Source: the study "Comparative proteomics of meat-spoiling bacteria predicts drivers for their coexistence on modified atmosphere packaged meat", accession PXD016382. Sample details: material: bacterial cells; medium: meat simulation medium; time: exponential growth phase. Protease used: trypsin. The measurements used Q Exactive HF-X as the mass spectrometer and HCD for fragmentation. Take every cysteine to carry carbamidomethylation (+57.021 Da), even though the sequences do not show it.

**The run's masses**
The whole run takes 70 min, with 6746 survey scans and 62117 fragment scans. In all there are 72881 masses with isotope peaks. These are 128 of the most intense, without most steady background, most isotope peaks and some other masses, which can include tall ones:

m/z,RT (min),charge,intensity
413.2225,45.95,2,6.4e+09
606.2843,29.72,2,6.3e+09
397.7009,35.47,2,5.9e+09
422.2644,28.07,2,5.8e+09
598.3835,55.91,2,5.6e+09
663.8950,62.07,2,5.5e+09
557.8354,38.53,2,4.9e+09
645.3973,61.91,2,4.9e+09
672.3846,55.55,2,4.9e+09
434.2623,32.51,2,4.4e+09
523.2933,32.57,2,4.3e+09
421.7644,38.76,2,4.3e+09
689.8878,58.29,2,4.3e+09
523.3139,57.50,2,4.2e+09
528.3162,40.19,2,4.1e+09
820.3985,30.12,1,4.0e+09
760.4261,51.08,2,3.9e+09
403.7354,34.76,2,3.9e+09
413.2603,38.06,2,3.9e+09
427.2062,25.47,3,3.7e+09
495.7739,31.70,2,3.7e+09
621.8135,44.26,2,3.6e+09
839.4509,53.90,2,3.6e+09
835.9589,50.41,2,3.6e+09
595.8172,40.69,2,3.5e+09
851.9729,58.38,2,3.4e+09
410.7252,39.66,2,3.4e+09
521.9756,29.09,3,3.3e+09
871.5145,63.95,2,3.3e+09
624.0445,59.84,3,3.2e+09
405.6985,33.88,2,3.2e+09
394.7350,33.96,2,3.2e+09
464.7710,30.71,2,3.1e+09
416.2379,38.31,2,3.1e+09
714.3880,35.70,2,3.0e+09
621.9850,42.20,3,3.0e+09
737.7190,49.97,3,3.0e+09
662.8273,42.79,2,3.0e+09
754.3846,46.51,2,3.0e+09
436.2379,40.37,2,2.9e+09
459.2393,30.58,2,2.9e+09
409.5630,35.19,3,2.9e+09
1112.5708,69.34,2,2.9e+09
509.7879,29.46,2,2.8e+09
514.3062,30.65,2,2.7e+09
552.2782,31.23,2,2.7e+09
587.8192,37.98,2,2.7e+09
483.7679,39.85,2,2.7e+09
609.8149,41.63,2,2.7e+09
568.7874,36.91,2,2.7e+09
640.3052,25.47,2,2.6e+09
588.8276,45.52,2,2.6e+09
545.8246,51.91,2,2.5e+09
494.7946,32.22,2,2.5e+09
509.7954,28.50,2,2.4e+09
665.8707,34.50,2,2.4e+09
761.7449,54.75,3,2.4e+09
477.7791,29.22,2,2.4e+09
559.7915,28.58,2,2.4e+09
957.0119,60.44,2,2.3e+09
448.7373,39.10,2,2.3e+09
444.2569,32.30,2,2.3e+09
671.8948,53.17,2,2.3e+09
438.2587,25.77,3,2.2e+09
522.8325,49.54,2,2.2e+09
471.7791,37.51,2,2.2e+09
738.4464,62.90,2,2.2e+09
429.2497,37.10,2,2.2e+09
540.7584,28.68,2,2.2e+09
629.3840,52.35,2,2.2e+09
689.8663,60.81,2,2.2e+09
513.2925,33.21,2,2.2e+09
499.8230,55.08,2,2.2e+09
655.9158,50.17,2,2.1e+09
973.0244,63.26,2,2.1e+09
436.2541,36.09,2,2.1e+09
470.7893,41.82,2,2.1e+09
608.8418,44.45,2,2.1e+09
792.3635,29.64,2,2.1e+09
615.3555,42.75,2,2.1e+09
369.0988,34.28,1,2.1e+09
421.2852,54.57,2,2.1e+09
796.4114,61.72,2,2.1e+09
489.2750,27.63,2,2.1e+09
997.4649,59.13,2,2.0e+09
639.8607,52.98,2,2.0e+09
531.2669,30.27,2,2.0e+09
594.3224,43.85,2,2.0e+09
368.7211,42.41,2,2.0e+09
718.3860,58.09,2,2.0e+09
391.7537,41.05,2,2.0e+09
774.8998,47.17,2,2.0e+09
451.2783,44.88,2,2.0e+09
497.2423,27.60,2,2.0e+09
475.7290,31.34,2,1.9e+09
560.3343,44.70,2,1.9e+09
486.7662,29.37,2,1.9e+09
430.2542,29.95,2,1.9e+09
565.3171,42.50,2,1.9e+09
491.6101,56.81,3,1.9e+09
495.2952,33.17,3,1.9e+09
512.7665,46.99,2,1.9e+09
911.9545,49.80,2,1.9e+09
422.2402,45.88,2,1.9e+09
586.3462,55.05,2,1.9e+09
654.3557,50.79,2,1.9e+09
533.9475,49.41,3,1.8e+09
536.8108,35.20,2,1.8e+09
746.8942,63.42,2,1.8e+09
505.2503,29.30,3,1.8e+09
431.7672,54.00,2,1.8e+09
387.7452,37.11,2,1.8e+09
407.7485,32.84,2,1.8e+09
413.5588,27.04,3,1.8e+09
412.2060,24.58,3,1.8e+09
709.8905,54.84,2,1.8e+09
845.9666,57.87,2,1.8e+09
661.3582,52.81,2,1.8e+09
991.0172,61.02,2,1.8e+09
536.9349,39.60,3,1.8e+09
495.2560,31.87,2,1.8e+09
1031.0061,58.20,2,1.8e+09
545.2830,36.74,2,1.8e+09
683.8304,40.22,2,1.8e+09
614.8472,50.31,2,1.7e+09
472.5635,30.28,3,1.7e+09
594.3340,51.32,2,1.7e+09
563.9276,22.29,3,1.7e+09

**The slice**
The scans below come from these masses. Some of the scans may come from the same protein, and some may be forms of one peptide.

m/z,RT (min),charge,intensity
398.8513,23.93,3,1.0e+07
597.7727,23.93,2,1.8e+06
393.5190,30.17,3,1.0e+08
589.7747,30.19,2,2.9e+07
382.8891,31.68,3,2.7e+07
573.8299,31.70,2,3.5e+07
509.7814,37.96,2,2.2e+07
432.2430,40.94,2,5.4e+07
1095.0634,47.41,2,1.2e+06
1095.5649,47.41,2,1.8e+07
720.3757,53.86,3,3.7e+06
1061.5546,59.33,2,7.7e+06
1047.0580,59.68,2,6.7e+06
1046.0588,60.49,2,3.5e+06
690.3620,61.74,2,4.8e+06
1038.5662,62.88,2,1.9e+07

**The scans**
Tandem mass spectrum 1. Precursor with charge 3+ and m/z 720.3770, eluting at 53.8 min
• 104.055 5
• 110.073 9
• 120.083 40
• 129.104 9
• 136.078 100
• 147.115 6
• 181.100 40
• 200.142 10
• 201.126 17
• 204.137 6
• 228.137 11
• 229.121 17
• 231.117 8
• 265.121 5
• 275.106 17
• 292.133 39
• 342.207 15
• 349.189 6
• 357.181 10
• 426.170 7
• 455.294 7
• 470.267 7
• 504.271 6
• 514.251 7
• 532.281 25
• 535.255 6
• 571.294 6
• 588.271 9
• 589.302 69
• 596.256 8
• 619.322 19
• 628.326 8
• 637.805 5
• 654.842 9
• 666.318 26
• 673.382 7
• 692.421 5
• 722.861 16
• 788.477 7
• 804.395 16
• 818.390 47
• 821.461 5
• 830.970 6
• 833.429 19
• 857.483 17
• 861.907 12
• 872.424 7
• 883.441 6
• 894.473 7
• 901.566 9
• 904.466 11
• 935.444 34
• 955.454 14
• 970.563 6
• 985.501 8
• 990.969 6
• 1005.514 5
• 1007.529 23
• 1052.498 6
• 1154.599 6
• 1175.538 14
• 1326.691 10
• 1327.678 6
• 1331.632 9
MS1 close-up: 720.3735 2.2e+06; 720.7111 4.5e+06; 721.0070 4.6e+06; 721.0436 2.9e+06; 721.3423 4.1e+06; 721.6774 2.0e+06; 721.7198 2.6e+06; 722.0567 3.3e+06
Call: ISLHIQEGEFTAIMGPSGSGK
ID confidence: 99%
Alternative assignments: none in contention
From: ABC transporter ATP-binding protein (CKN69_05955, A0A4R9CIH6)
Labelled peaks:
m/z 147.12: y1
m/z 204.14: y2
m/z 532.28: y6
m/z 589.30: y7
m/z 833.43: y9
m/z 904.47: y10
m/z 1005.51: y11
m/z 201.13: b2
m/z 692.42: b6
m/z 821.46: b7
m/z 1007.53: b9
m/z 504.27: b9²⁺
m/z 1154.60: b10
m/z 628.33: b11²⁺
m/z 1326.69: b12
m/z 129.10: y1-H2O
m/z 571.29: y7-H2O
m/z 619.32: b11-H2O²⁺
m/z 654.84: b12-H2O²⁺
m/z 104.06: imm. M
m/z 110.07: imm. H
m/z 120.08: imm. F
Probably mixed in: YQFDYLGVGYHPWGESSR (3+), giving b2 292.13, y3 349.19, y5 535.26, y7 818.39, y8 955.45, y10 1175.54, y12 1331.63

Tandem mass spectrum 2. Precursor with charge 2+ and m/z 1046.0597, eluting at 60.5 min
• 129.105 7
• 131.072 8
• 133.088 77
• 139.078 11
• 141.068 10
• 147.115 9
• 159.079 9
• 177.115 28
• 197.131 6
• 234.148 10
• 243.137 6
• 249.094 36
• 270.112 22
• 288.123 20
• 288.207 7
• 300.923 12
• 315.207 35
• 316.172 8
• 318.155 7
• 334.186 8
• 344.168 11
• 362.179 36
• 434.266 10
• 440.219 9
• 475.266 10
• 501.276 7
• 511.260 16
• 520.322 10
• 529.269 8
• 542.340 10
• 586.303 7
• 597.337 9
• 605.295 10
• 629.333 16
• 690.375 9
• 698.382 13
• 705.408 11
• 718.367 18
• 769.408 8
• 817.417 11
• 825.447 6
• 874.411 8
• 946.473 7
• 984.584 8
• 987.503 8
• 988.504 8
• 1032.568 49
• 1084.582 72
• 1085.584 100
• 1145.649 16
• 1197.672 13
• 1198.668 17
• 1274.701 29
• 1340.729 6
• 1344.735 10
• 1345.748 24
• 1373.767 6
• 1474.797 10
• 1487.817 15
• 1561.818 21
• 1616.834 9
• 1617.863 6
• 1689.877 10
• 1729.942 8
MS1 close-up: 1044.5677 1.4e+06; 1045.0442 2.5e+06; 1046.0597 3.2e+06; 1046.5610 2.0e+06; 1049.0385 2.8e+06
Call: M(+15.99)TILENVELPMVYGGIPAK
ID confidence: 99%
Alternative assignments: none in contention
From: ABC transporter ATP-binding protein (CKN69_05955, A0A4R9CIH6)
Labelled peaks:
m/z 147.12: y1
m/z 315.21: y3
m/z 542.34: y6
m/z 705.41: y7
m/z 1032.57: y10
m/z 1145.65: y11
m/z 1274.70: y12
m/z 1373.77: y13
m/z 1487.82: y14
m/z 1616.83: y15
m/z 1729.94: y16
m/z 249.09: b2
m/z 362.18: b3
m/z 475.27: b4
m/z 817.42: b7
m/z 946.47: b8
m/z 129.11: y1-H2O
m/z 629.33: y12-NH3²⁺
m/z 344.17: b3-H2O
m/z 586.30: b5-H2O
m/z 334.19: a3
Probably mixed in: GTELGASEFIPFAATYSISK (2+), giving b2 159.08, y2 234.15, b3 288.12, y4 434.27, b6 529.27, y6 698.38, y10 1084.58, y11 1197.67, y12 1344.74

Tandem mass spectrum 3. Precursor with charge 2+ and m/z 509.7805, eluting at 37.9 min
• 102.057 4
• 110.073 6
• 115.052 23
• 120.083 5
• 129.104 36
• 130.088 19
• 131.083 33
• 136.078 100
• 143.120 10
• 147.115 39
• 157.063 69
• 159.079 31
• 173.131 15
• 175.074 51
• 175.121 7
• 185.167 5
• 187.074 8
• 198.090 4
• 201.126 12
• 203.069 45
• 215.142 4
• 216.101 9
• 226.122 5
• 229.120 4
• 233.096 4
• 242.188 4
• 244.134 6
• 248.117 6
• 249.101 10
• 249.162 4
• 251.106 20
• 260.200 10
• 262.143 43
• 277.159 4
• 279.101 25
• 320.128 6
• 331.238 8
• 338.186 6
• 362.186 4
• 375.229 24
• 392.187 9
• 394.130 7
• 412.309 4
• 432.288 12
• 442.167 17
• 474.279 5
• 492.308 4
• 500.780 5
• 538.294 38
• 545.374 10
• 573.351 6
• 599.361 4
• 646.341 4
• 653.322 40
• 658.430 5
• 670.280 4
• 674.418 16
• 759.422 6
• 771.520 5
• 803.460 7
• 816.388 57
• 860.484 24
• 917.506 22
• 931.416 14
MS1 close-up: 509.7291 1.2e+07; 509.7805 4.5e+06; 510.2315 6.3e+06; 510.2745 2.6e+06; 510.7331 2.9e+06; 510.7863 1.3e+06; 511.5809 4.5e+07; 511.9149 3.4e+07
Call: TGGEELTALK
ID confidence: 99%
Alternative assignments: none in contention
From: ABC transporter ATP-binding protein (CKN69_05955, A0A4R9CIH6)
Labelled peaks:
m/z 147.12: y1
m/z 260.20: y2
m/z 331.24: y3
m/z 432.29: y4
m/z 545.37: y5
m/z 674.42: y6
m/z 803.46: y7
m/z 860.48: y8
m/z 917.51: y9
m/z 159.08: b2
m/z 216.10: b3
m/z 129.10: y1-H2O
m/z 130.09: y1-NH3
m/z 242.19: y2-H2O
m/z 198.09: b3-H2O
m/z 131.08: a2
m/z 500.78: p-H2O²⁺
m/z 102.06: imm. E
Probably mixed in: SDYDYLDK (2+), giving b2 203.07, y2 262.14, y3 375.23, y4 538.29, y5 653.32, y6 816.39, y7 931.42

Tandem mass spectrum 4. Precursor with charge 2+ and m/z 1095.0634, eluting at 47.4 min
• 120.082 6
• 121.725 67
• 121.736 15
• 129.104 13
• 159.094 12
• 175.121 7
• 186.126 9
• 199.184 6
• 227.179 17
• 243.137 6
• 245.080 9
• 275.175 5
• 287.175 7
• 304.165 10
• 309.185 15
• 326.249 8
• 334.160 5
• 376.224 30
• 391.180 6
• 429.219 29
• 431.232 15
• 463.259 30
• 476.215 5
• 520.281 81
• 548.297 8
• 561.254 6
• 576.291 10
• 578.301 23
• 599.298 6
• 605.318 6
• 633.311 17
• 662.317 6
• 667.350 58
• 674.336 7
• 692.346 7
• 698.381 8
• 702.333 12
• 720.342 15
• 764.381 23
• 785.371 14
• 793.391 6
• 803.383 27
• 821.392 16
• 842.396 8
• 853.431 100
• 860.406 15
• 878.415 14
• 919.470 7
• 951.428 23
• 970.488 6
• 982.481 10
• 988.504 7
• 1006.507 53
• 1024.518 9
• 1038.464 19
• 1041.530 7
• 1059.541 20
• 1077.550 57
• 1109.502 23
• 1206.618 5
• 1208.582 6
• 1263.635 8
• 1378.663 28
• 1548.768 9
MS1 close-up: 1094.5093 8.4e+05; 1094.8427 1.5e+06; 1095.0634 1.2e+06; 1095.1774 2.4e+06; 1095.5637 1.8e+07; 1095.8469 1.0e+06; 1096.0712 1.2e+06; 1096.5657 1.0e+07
Call: ILVADEGIN(+0.98)GTVSGTVEETQR
ID confidence: 90%
Alternative assignments: none in contention
From: tRNA uridine(34) hydroxylase (trhO, A0A2R8A1M9)
Labelled peaks:
m/z 175.12: y1
m/z 662.32: y5
m/z 1206.62: y11
m/z 1263.64: y12
m/z 1378.66: y13
m/z 1548.77: y15
m/z 227.18: b2
m/z 326.25: b3
m/z 698.38: b7
m/z 199.18: a2

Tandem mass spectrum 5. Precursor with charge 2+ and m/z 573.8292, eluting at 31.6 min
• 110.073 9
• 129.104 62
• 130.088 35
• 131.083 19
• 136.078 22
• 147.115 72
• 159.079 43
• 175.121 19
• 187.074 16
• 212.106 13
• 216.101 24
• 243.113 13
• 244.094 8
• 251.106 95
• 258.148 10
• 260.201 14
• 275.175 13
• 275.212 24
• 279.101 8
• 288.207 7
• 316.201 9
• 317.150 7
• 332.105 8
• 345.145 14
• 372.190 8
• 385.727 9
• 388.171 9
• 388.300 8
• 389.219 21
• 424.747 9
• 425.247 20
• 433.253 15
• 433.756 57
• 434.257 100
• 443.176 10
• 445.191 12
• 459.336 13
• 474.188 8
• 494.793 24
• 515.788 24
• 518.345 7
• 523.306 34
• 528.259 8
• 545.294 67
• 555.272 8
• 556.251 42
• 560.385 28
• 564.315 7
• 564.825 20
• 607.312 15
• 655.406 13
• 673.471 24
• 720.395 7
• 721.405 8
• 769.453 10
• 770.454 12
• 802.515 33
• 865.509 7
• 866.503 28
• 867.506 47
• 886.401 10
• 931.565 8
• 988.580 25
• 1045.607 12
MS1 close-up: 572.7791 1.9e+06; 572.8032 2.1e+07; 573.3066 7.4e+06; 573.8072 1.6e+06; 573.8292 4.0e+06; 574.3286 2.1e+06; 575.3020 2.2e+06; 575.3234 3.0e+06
Compared with scan 3, this peptide measures about 128.10 Da heavier. Shared peaks include that scan's b2, b3 and y1. Shifted by that mass: scan 3's y2 to 388.30 (y3 here), y3 to 459.34 (y4 here), y4 to 560.39 (y5 here), y5 to 673.47 (y6 here), y6 to 802.52 (y7 here).
Call: TGGEELTALKK
ID confidence: 99%
Alternative assignments: none in contention
From: ABC transporter ATP-binding protein (CKN69_05955, A0A4R9CIH6)
Labelled peaks:
m/z 147.12: y1
m/z 275.21: y2
m/z 388.30: y3
m/z 459.34: y4
m/z 560.39: y5
m/z 673.47: y6
m/z 802.52: y7
m/z 931.57: y8
m/z 988.58: y9
m/z 494.79: y9²⁺
m/z 1045.61: y10
m/z 523.31: y10²⁺
m/z 159.08: b2
m/z 216.10: b3
m/z 345.15: b4
m/z 474.19: b5
m/z 129.10: y1-H2O
m/z 130.09: y1-NH3
m/z 131.08: a2
m/z 317.15: a4
m/z 564.83: p-H2O²⁺
m/z 244.09: int. GGE

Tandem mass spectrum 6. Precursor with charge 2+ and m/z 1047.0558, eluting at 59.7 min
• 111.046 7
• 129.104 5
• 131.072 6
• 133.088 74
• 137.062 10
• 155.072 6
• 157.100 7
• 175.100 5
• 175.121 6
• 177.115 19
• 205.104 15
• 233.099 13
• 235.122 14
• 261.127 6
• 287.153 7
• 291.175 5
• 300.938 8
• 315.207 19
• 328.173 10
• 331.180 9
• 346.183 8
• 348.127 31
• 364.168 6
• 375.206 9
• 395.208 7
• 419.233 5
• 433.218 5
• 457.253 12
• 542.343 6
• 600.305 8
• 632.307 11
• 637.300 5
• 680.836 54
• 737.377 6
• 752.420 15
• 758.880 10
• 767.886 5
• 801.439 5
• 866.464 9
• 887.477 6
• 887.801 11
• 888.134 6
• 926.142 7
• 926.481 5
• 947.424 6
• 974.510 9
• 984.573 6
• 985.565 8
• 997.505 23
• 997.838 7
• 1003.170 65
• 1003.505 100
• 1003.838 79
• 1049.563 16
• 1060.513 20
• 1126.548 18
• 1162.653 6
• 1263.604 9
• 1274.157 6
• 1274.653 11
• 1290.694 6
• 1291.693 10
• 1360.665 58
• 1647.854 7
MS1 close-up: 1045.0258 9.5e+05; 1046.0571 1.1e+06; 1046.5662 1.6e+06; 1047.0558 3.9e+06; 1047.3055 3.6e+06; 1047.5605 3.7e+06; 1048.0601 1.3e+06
Call: RLEWAAFRQQVSEWER as its M+2 isotope
ID confidence: 35%
Alternative assignments: none in contention
Labelled peaks:
m/z 175.12: y1
m/z 600.31: y9-H2O²⁺

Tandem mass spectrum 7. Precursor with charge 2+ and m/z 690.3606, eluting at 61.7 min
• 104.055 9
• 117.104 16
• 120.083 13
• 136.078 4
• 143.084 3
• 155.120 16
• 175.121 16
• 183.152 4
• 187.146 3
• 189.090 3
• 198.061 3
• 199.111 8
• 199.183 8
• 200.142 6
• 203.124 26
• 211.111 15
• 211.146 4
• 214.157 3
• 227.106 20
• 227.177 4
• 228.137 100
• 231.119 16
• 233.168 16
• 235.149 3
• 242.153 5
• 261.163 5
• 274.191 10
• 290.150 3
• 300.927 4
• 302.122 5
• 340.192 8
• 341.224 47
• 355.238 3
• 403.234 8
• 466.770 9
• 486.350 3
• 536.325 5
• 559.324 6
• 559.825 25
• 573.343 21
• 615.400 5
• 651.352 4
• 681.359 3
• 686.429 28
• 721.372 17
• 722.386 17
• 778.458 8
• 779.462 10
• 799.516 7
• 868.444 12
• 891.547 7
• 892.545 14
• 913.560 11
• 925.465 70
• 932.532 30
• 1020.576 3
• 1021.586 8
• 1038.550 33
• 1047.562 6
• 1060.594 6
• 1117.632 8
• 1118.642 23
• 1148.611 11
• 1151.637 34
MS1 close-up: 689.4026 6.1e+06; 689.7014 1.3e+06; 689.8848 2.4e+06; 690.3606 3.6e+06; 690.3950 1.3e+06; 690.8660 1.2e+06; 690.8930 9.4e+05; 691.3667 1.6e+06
Call: STMM(+15.99)NILGLLDR
ID confidence: 90%
Alternative assignments: none in contention
From: ABC transporter ATP-binding protein (CKN69_05955, A0A4R9CIH6)
Labelled peaks:
m/z 175.12: y1
m/z 290.15: y2
m/z 403.23: y3
m/z 573.34: y5
m/z 686.43: y6
m/z 799.52: y7
m/z 913.56: y8
m/z 1060.59: y9
m/z 189.09: b2
m/z 302.12: b3-H2O
m/z 681.36: p-H2O²⁺
m/z 104.06: imm. M
Probably mixed in: VQLIGFGNFEVR (2+), giving b2 228.14, y2 274.19, b3 341.22, y6 721.37, y7 868.44, y8 925.47, y9 1038.55, y10 1151.64

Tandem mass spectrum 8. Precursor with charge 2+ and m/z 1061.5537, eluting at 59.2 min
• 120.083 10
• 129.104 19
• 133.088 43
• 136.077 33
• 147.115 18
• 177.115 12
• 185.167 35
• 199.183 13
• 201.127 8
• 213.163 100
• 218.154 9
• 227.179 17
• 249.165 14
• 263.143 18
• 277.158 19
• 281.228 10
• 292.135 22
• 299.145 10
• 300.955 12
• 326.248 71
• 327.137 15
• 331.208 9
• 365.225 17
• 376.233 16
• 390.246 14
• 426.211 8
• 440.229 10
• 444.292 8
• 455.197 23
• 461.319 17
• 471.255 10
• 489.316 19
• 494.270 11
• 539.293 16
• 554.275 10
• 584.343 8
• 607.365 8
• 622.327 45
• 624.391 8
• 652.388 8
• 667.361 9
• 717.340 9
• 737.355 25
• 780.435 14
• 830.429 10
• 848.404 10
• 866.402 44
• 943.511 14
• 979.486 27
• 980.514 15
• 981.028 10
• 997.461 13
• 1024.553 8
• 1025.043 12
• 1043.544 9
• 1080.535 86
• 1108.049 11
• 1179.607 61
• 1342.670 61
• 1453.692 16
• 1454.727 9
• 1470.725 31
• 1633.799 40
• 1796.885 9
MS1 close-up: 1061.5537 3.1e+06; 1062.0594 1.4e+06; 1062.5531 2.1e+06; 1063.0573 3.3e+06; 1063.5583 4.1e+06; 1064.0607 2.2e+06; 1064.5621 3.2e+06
Call: VLLYYQYVTIEDGAEFAK
ID confidence: 99%
Alternative assignments: none in contention
From: tRNA uridine(34) hydroxylase (trhO, A0A2R8A1M9)
Labelled peaks:
m/z 147.12: y1
m/z 218.15: y2
m/z 365.23: y3
m/z 494.27: y4
m/z 622.33: y6
m/z 737.36: y7
m/z 866.40: y8
m/z 979.49: y9
m/z 1080.54: y10
m/z 1179.61: y11
m/z 1342.67: y12
m/z 1470.73: y13
m/z 1633.80: y14
m/z 1796.89: y15
m/z 213.16: b2
m/z 326.25: b3
m/z 489.32: b4
m/z 652.39: b5
m/z 780.44: b6
m/z 943.51: b7
m/z 129.10: y1-H2O
m/z 201.13: y2-NH3
m/z 1453.69: y13-NH3
m/z 1024.55: b8-H2O
m/z 185.17: a2
m/z 461.32: a4
m/z 199.18: int. LL-CO
m/z 227.18: int. LL
m/z 249.17: int. LY-CO
m/z 263.14: int. YV
m/z 277.16: int. LY
m/z 292.14: int. YQ
m/z 299.15: int. YY-CO
m/z 327.14: int. YY
m/z 390.25: int. LLY
m/z 455.20: int. YYQ
m/z 120.08: imm. F
m/z 136.08: imm. Y

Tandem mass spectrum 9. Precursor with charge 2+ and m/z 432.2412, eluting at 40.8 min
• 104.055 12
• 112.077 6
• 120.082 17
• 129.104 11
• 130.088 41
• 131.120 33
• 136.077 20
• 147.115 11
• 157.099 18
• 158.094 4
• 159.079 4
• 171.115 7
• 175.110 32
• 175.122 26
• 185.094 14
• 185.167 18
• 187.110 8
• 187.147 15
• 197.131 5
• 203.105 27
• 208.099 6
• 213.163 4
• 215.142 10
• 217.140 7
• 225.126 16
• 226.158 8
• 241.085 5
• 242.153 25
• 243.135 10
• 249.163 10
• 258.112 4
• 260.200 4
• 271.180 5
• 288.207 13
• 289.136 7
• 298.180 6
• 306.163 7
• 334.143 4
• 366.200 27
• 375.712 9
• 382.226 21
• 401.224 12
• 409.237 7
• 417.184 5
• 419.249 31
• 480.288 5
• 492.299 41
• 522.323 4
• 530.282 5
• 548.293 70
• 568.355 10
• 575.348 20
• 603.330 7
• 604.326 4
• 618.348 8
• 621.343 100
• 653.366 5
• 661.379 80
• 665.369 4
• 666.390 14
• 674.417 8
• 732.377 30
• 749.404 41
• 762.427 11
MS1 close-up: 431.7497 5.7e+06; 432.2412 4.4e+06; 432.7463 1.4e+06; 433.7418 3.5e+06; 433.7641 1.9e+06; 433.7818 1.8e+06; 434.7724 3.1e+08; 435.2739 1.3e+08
Call: TTIEIMR
ID confidence: 85%
Alternative assignments: TTLEIMR 15%
The I/L forms fit the peaks equally well.
From: ABC transporter ATP-binding protein (CKN69_05955, A0A4R9CIH6)
Labelled peaks, taking the likeliest candidate:
m/z 175.12: y1
m/z 306.16: y2
m/z 419.25: y3
m/z 548.29: y4
m/z 661.38: y5
m/z 762.43: y6
m/z 203.11: b2
m/z 158.09: y1-NH3
m/z 289.14: y2-NH3
m/z 530.28: y4-H2O
m/z 185.09: b2-H2O
m/z 298.18: b3-H2O
m/z 175.11: a2
m/z 104.06: imm. M

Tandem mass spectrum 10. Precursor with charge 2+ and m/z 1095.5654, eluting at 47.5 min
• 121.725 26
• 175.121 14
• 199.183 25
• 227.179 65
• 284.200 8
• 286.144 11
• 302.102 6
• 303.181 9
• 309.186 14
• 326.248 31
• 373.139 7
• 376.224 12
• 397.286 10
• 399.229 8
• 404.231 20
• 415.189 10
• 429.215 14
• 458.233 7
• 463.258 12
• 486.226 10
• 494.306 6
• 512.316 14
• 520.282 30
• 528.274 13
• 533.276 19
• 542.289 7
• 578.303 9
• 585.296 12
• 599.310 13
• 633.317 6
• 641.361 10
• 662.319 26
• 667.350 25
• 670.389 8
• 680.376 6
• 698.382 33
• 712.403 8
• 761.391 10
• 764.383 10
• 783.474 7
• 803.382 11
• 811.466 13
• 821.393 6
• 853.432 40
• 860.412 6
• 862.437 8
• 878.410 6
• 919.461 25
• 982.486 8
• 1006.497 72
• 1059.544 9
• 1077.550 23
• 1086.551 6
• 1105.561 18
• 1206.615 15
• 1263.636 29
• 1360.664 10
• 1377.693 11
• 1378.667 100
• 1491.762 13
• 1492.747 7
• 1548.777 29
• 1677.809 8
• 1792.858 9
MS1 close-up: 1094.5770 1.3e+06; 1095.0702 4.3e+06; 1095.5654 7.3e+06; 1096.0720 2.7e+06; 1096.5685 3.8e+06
Call: ILVADEGIN(+0.98)GTVSGTVEETQR as its M+1 isotope
ID confidence: 90%
Alternative assignments: none in contention
From: tRNA uridine(34) hydroxylase (trhO, A0A2R8A1M9)
Labelled peaks:
m/z 175.12: y1
m/z 303.18: y2
m/z 404.23: y3
m/z 533.28: y4
m/z 662.32: y5
m/z 761.39: y6
m/z 862.44: y7
m/z 919.46: y8
m/z 1006.50: y9
m/z 1105.56: y10
m/z 1206.62: y11
m/z 1263.64: y12
m/z 1378.67: y13
m/z 1491.76: y14
m/z 1548.78: y15
m/z 1677.81: y16
m/z 1792.86: y17
m/z 227.18: b2
m/z 326.25: b3
m/z 397.29: b4
m/z 512.32: b5
m/z 641.36: b6
m/z 698.38: b7
m/z 811.47: b8
m/z 1360.66: y13-H2O
m/z 494.31: b5-H2O
m/z 680.38: b7-H2O
m/z 199.18: a2
m/z 670.39: a7
m/z 783.47: a8
m/z 1086.55: p-NH3²⁺
m/z 284.20: int. LVA
m/z 286.14: int. VAD
m/z 302.10: int. DEG
m/z 373.14: int. ADEG
m/z 399.23: int. LVAD
m/z 415.19: int. VADE

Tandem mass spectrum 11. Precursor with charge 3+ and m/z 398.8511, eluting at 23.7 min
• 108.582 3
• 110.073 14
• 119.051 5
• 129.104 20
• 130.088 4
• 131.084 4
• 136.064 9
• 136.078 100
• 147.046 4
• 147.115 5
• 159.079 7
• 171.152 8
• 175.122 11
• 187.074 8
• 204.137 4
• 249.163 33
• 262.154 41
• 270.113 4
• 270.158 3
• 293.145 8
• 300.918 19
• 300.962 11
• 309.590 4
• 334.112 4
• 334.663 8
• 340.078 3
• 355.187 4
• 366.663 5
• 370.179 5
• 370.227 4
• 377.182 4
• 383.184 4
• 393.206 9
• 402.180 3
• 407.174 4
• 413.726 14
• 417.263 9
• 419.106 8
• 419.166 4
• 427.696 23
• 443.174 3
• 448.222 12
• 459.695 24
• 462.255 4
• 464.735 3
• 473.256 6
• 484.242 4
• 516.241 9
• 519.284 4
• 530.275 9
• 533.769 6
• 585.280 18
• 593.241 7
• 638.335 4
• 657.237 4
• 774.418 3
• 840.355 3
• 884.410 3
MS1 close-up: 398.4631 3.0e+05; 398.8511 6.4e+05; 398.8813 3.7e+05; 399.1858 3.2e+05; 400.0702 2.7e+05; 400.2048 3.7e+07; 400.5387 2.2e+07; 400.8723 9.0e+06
Call: YIDAM(+15.99)HADSR
ID confidence: 99%
Alternative assignments: none in contention
From: tRNA uridine(34) hydroxylase (trhO, A0A2R8A1M9)
Labelled peaks:
m/z 175.12: y1
m/z 262.15: y2
m/z 377.18: y3
m/z 448.22: y4
m/z 585.28: y5
m/z 293.15: y5²⁺
m/z 366.66: y6²⁺
m/z 402.18: y7²⁺
m/z 459.70: y8²⁺
m/z 516.24: y9²⁺
m/z 334.66: y6-CH4SO²⁺
m/z 427.70: y8-CH4SO²⁺
m/z 484.24: y9-CH4SO²⁺
m/z 249.16: a2
m/z 159.08: int. DA-CO
m/z 187.07: int. DA
m/z 334.11: int. DAM(+15.99)
m/z 110.07: imm. H
m/z 136.08: imm. Y

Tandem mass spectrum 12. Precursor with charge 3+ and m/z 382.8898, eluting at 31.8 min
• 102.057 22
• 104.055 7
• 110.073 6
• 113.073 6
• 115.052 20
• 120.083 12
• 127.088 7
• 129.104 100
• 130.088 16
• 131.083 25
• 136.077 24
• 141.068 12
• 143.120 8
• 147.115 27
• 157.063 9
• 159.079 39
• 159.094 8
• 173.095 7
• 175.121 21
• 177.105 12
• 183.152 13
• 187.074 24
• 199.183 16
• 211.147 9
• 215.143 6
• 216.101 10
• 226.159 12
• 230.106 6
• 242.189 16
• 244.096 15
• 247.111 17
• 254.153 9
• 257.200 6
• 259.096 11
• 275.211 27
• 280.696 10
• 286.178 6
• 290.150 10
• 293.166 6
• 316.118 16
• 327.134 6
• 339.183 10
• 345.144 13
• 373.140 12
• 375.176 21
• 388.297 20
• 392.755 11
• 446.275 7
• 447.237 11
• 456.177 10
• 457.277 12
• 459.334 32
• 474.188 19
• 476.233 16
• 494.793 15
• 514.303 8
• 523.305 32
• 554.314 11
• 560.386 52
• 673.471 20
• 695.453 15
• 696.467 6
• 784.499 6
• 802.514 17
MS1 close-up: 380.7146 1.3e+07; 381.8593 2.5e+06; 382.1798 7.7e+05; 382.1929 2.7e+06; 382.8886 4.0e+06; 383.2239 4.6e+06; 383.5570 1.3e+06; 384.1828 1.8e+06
Same neutral mass as scan 5, in a different charge state and at about the same time. Shared peaks include that scan's y2, y3, y4, y5, y6, y7, y9²⁺ and y10²⁺.
Call: TGGEELTALKK
ID confidence: 99%
Alternative assignments: none in contention
From: ABC transporter ATP-binding protein (CKN69_05955, A0A4R9CIH6)
Labelled peaks:
m/z 147.12: y1
m/z 275.21: y2
m/z 388.30: y3
m/z 459.33: y4
m/z 560.39: y5
m/z 280.70: y5²⁺
m/z 673.47: y6
m/z 802.51: y7
m/z 494.79: y9²⁺
m/z 523.31: y10²⁺
m/z 159.08: b2
m/z 216.10: b3
m/z 345.14: b4
m/z 474.19: b5
m/z 129.10: y1-H2O
m/z 130.09: y1-NH3
m/z 257.20: y2-H2O
m/z 784.50: y7-H2O
m/z 392.76: y7-H2O²⁺
m/z 457.28: y8-H2O²⁺
m/z 514.30: y10-H2O²⁺
m/z 141.07: b2-H2O
m/z 327.13: b4-H2O
m/z 456.18: b5-H2O
m/z 131.08: a2
m/z 115.05: int. GG
m/z 173.10: int. TA
m/z 187.07: int. GE
m/z 215.14: int. LT
m/z 242.19: int. LK
m/z 244.10: int. GGE
m/z 259.10: int. EE
m/z 286.18: int. LTA
m/z 316.12: int. GEE
m/z 373.14: int. GGEE
m/z 102.06: imm. E

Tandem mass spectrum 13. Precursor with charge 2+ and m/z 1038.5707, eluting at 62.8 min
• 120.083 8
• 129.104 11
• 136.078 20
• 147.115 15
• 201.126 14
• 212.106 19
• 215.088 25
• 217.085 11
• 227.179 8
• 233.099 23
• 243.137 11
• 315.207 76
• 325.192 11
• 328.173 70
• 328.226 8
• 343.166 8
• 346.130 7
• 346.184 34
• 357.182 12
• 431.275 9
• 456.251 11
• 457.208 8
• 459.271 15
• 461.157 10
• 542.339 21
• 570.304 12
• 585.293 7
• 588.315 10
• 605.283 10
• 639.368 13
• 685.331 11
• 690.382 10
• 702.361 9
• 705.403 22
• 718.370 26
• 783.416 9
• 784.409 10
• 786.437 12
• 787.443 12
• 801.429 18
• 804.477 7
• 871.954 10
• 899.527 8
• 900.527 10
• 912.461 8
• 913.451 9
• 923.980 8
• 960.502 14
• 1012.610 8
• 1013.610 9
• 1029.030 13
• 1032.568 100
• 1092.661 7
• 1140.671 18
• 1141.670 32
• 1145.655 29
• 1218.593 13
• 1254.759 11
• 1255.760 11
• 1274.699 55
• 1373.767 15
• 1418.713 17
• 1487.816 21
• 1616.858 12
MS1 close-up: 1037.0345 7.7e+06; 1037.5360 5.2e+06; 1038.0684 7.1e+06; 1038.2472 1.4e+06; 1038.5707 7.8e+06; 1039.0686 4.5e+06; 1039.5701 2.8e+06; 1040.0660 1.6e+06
Call: MTILENVELPMVYGGIPAK as its M+1 isotope
ID confidence: 99%
Alternative assignments: none in contention
From: ABC transporter ATP-binding protein (CKN69_05955, A0A4R9CIH6)
Labelled peaks:
m/z 147.12: y1
m/z 315.21: y3
m/z 542.34: y6
m/z 705.40: y7
m/z 804.48: y8
m/z 1032.57: y10
m/z 1145.66: y11
m/z 1274.70: y12
m/z 1373.77: y13
m/z 1487.82: y14
m/z 1616.86: y15
m/z 233.10: b2
m/z 346.18: b3
m/z 459.27: b4
m/z 588.32: b5
m/z 702.36: b6
m/z 801.43: b7
m/z 129.10: y1-H2O
m/z 201.13: y2-NH3
m/z 787.44: y8-NH3
m/z 215.09: b2-H2O
m/z 328.17: b3-H2O
m/z 570.30: b5-H2O
m/z 685.33: b6-NH3
m/z 783.42: b7-H2O
m/z 784.41: b7-NH3
m/z 912.46: b8-H2O
m/z 913.45: b8-NH3
m/z 431.28: a4
m/z 227.18: int. IL
m/z 243.14: int. LE
m/z 325.19: int. GGIP
m/z 328.23: int. TIL
m/z 343.17: int. ENV
m/z 357.18: int. LEN
m/z 456.25: int. LENV
m/z 605.28: int. PMVYGG
m/z 136.08: imm. Y

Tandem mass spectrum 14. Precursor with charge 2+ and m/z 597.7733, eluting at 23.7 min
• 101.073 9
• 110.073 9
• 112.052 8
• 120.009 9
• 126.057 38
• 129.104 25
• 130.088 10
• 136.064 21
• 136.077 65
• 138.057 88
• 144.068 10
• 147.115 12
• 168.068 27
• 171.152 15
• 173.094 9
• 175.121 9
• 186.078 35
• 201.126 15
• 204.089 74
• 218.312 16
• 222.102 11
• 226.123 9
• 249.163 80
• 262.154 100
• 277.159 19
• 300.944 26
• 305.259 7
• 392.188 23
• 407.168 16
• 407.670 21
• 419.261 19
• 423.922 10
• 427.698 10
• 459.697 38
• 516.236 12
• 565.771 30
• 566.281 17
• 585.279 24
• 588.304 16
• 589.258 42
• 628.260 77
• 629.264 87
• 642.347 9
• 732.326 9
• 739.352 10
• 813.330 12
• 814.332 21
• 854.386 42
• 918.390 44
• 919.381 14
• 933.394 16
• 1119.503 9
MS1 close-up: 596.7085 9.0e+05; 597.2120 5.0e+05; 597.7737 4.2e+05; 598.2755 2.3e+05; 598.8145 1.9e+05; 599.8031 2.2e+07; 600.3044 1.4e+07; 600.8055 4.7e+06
The same neutral mass as scan 11, at another charge and at about the same time. The peaks in common include that scan's y1, y2, y5, y8²⁺ and y9²⁺.
Call: YIDAM(+15.99)HADSR
ID confidence: 99%
Alternative assignments: none in contention
From: tRNA uridine(34) hydroxylase (trhO, A0A2R8A1M9)
Labelled peaks:
m/z 175.12: y1
m/z 262.15: y2
m/z 585.28: y5
m/z 732.33: y6
m/z 918.39: y8
m/z 459.70: y8²⁺
m/z 516.24: y9²⁺
m/z 277.16: b2
m/z 392.19: b3
m/z 933.39: b8
m/z 854.39: y8-CH4SO
m/z 427.70: y8-CH4SO²⁺
m/z 249.16: a2
m/z 565.77: p-CH4SO²⁺
m/z 589.26: p-NH3²⁺
m/z 110.07: imm. H
m/z 136.08: imm. Y

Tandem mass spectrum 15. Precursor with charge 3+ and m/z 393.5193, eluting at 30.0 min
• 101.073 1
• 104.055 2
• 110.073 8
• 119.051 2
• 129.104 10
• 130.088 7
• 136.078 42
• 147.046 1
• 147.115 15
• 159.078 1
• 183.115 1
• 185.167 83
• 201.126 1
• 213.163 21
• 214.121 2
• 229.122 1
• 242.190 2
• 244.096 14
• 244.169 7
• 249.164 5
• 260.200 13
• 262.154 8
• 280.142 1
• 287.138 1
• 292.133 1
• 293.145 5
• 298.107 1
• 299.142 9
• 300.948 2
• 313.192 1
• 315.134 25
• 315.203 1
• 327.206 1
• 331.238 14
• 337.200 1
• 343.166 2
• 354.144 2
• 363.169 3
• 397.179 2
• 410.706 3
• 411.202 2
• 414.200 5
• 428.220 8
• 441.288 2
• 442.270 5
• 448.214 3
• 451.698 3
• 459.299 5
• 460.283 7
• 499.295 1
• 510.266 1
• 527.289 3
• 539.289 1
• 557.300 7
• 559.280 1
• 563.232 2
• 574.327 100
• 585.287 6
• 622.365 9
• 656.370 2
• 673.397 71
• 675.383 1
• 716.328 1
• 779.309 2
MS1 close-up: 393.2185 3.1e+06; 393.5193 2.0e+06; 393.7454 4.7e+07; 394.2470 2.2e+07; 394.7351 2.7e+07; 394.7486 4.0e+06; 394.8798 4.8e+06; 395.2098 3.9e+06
Relative to scan 11, the neutral mass is about 16.00 Da lighter. The peaks in common include scan 11's y2, y5 and y5²⁺. Moved by the same mass, divided by the ion's charge: scan 11's y8²⁺ to 451.70.
Call: YIDAMHADSR
ID confidence: 90%
Alternative assignments: none in contention
From: tRNA uridine(34) hydroxylase (trhO, A0A2R8A1M9)
Labelled peaks:
m/z 262.15: y2
m/z 585.29: y5
m/z 293.15: y5²⁺
m/z 716.33: y6
m/z 451.70: y8²⁺
m/z 249.16: a2
m/z 104.06: imm. M
m/z 110.07: imm. H
m/z 136.08: imm. Y

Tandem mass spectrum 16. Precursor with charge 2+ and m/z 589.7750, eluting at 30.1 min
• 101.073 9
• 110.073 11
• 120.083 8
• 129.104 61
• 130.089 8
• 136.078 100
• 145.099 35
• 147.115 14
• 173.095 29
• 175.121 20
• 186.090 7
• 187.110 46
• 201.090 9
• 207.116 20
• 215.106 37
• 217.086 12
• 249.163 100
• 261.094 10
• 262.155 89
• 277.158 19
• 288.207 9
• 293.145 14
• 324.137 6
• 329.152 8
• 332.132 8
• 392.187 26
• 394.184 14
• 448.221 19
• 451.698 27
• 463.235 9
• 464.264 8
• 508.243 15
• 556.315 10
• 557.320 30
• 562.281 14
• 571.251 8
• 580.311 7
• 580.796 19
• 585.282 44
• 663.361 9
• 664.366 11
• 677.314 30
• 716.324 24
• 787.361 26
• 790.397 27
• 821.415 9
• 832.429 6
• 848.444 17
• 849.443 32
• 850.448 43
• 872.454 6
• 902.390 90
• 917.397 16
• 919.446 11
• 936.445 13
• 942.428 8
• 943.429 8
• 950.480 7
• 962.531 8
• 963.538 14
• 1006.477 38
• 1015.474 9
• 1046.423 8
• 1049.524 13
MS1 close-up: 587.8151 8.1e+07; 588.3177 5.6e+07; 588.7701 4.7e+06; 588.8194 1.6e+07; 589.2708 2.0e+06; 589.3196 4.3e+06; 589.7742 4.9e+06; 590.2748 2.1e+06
The same neutral mass as scan 15, in a different charge state and at about the same time. Recurring here: that scan's y2, y5, y5²⁺, y6 and y8²⁺.
Call: YIDAMHADSR
ID confidence: 99%
Alternative assignments: none in contention
From: tRNA uridine(34) hydroxylase (trhO, A0A2R8A1M9)
Labelled peaks:
m/z 175.12: y1
m/z 262.16: y2
m/z 448.22: y4
m/z 585.28: y5
m/z 293.15: y5²⁺
m/z 716.32: y6
m/z 787.36: y7
m/z 394.18: y7²⁺
m/z 902.39: y8
m/z 451.70: y8²⁺
m/z 1015.47: y9
m/z 508.24: y9²⁺
m/z 277.16: b2
m/z 392.19: b3
m/z 917.40: b8
m/z 249.16: a2
m/z 324.14: int. HAD
m/z 110.07: imm. H
m/z 136.08: imm. Y

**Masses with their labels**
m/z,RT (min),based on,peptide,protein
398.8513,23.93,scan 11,YIDAM(+15.99)HADSR,trhO
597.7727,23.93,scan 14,YIDAM(+15.99)HADSR,trhO
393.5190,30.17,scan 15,YIDAMHADSR,trhO
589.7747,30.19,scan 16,YIDAMHADSR,trhO
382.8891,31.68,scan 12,TGGEELTALKK,ABC transporter ATP-binding protein (A0A4R9CIH6)
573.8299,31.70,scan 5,TGGEELTALKK,ABC transporter ATP-binding protein (A0A4R9CIH6)
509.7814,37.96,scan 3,TGGEELTALK,ABC transporter ATP-binding protein (A0A4R9CIH6)
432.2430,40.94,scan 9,TTIEIMR,ABC transporter ATP-binding protein (A0A4R9CIH6)
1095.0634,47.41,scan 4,ILVADEGIN(+0.98)GTVSGTVEETQR,trhO
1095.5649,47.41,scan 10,ILVADEGIN(+0.98)GTVSGTVEETQR as its M+1 isotope,trhO
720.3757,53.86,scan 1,ISLHIQEGEFTAIMGPSGSGK,ABC transporter ATP-binding protein (A0A4R9CIH6)
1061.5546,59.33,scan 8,VLLYYQYVTIEDGAEFAK,trhO
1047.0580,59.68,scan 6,RLEWAAFRQQVSEWER as its M+2 isotope (only a guess),-
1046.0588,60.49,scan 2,M(+15.99)TILENVELPMVYGGIPAK,ABC transporter ATP-binding protein (A0A4R9CIH6)
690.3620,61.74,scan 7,STMM(+15.99)NILGLLDR,ABC transporter ATP-binding protein (A0A4R9CIH6)
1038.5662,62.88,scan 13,MTILENVELPMVYGGIPAK as its M+1 isotope,ABC transporter ATP-binding protein (A0A4R9CIH6)

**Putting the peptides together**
- Scans 1, 2, 3, 5, 7, 9, 12 and 13: 6 peptides of ABC transporter ATP-binding protein (CKN69_05955, A0A4R9CIH6). These scans cover residues 13-56, 98-116 and 176-182 of its 230 residues.
- Scans 4, 8, 10, 11, 14, 15 and 16: 3 peptides of tRNA uridine(34) hydroxylase (trhO, A0A2R8A1M9). These scans cover residues 7-24 and 39-69 of its 321 residues.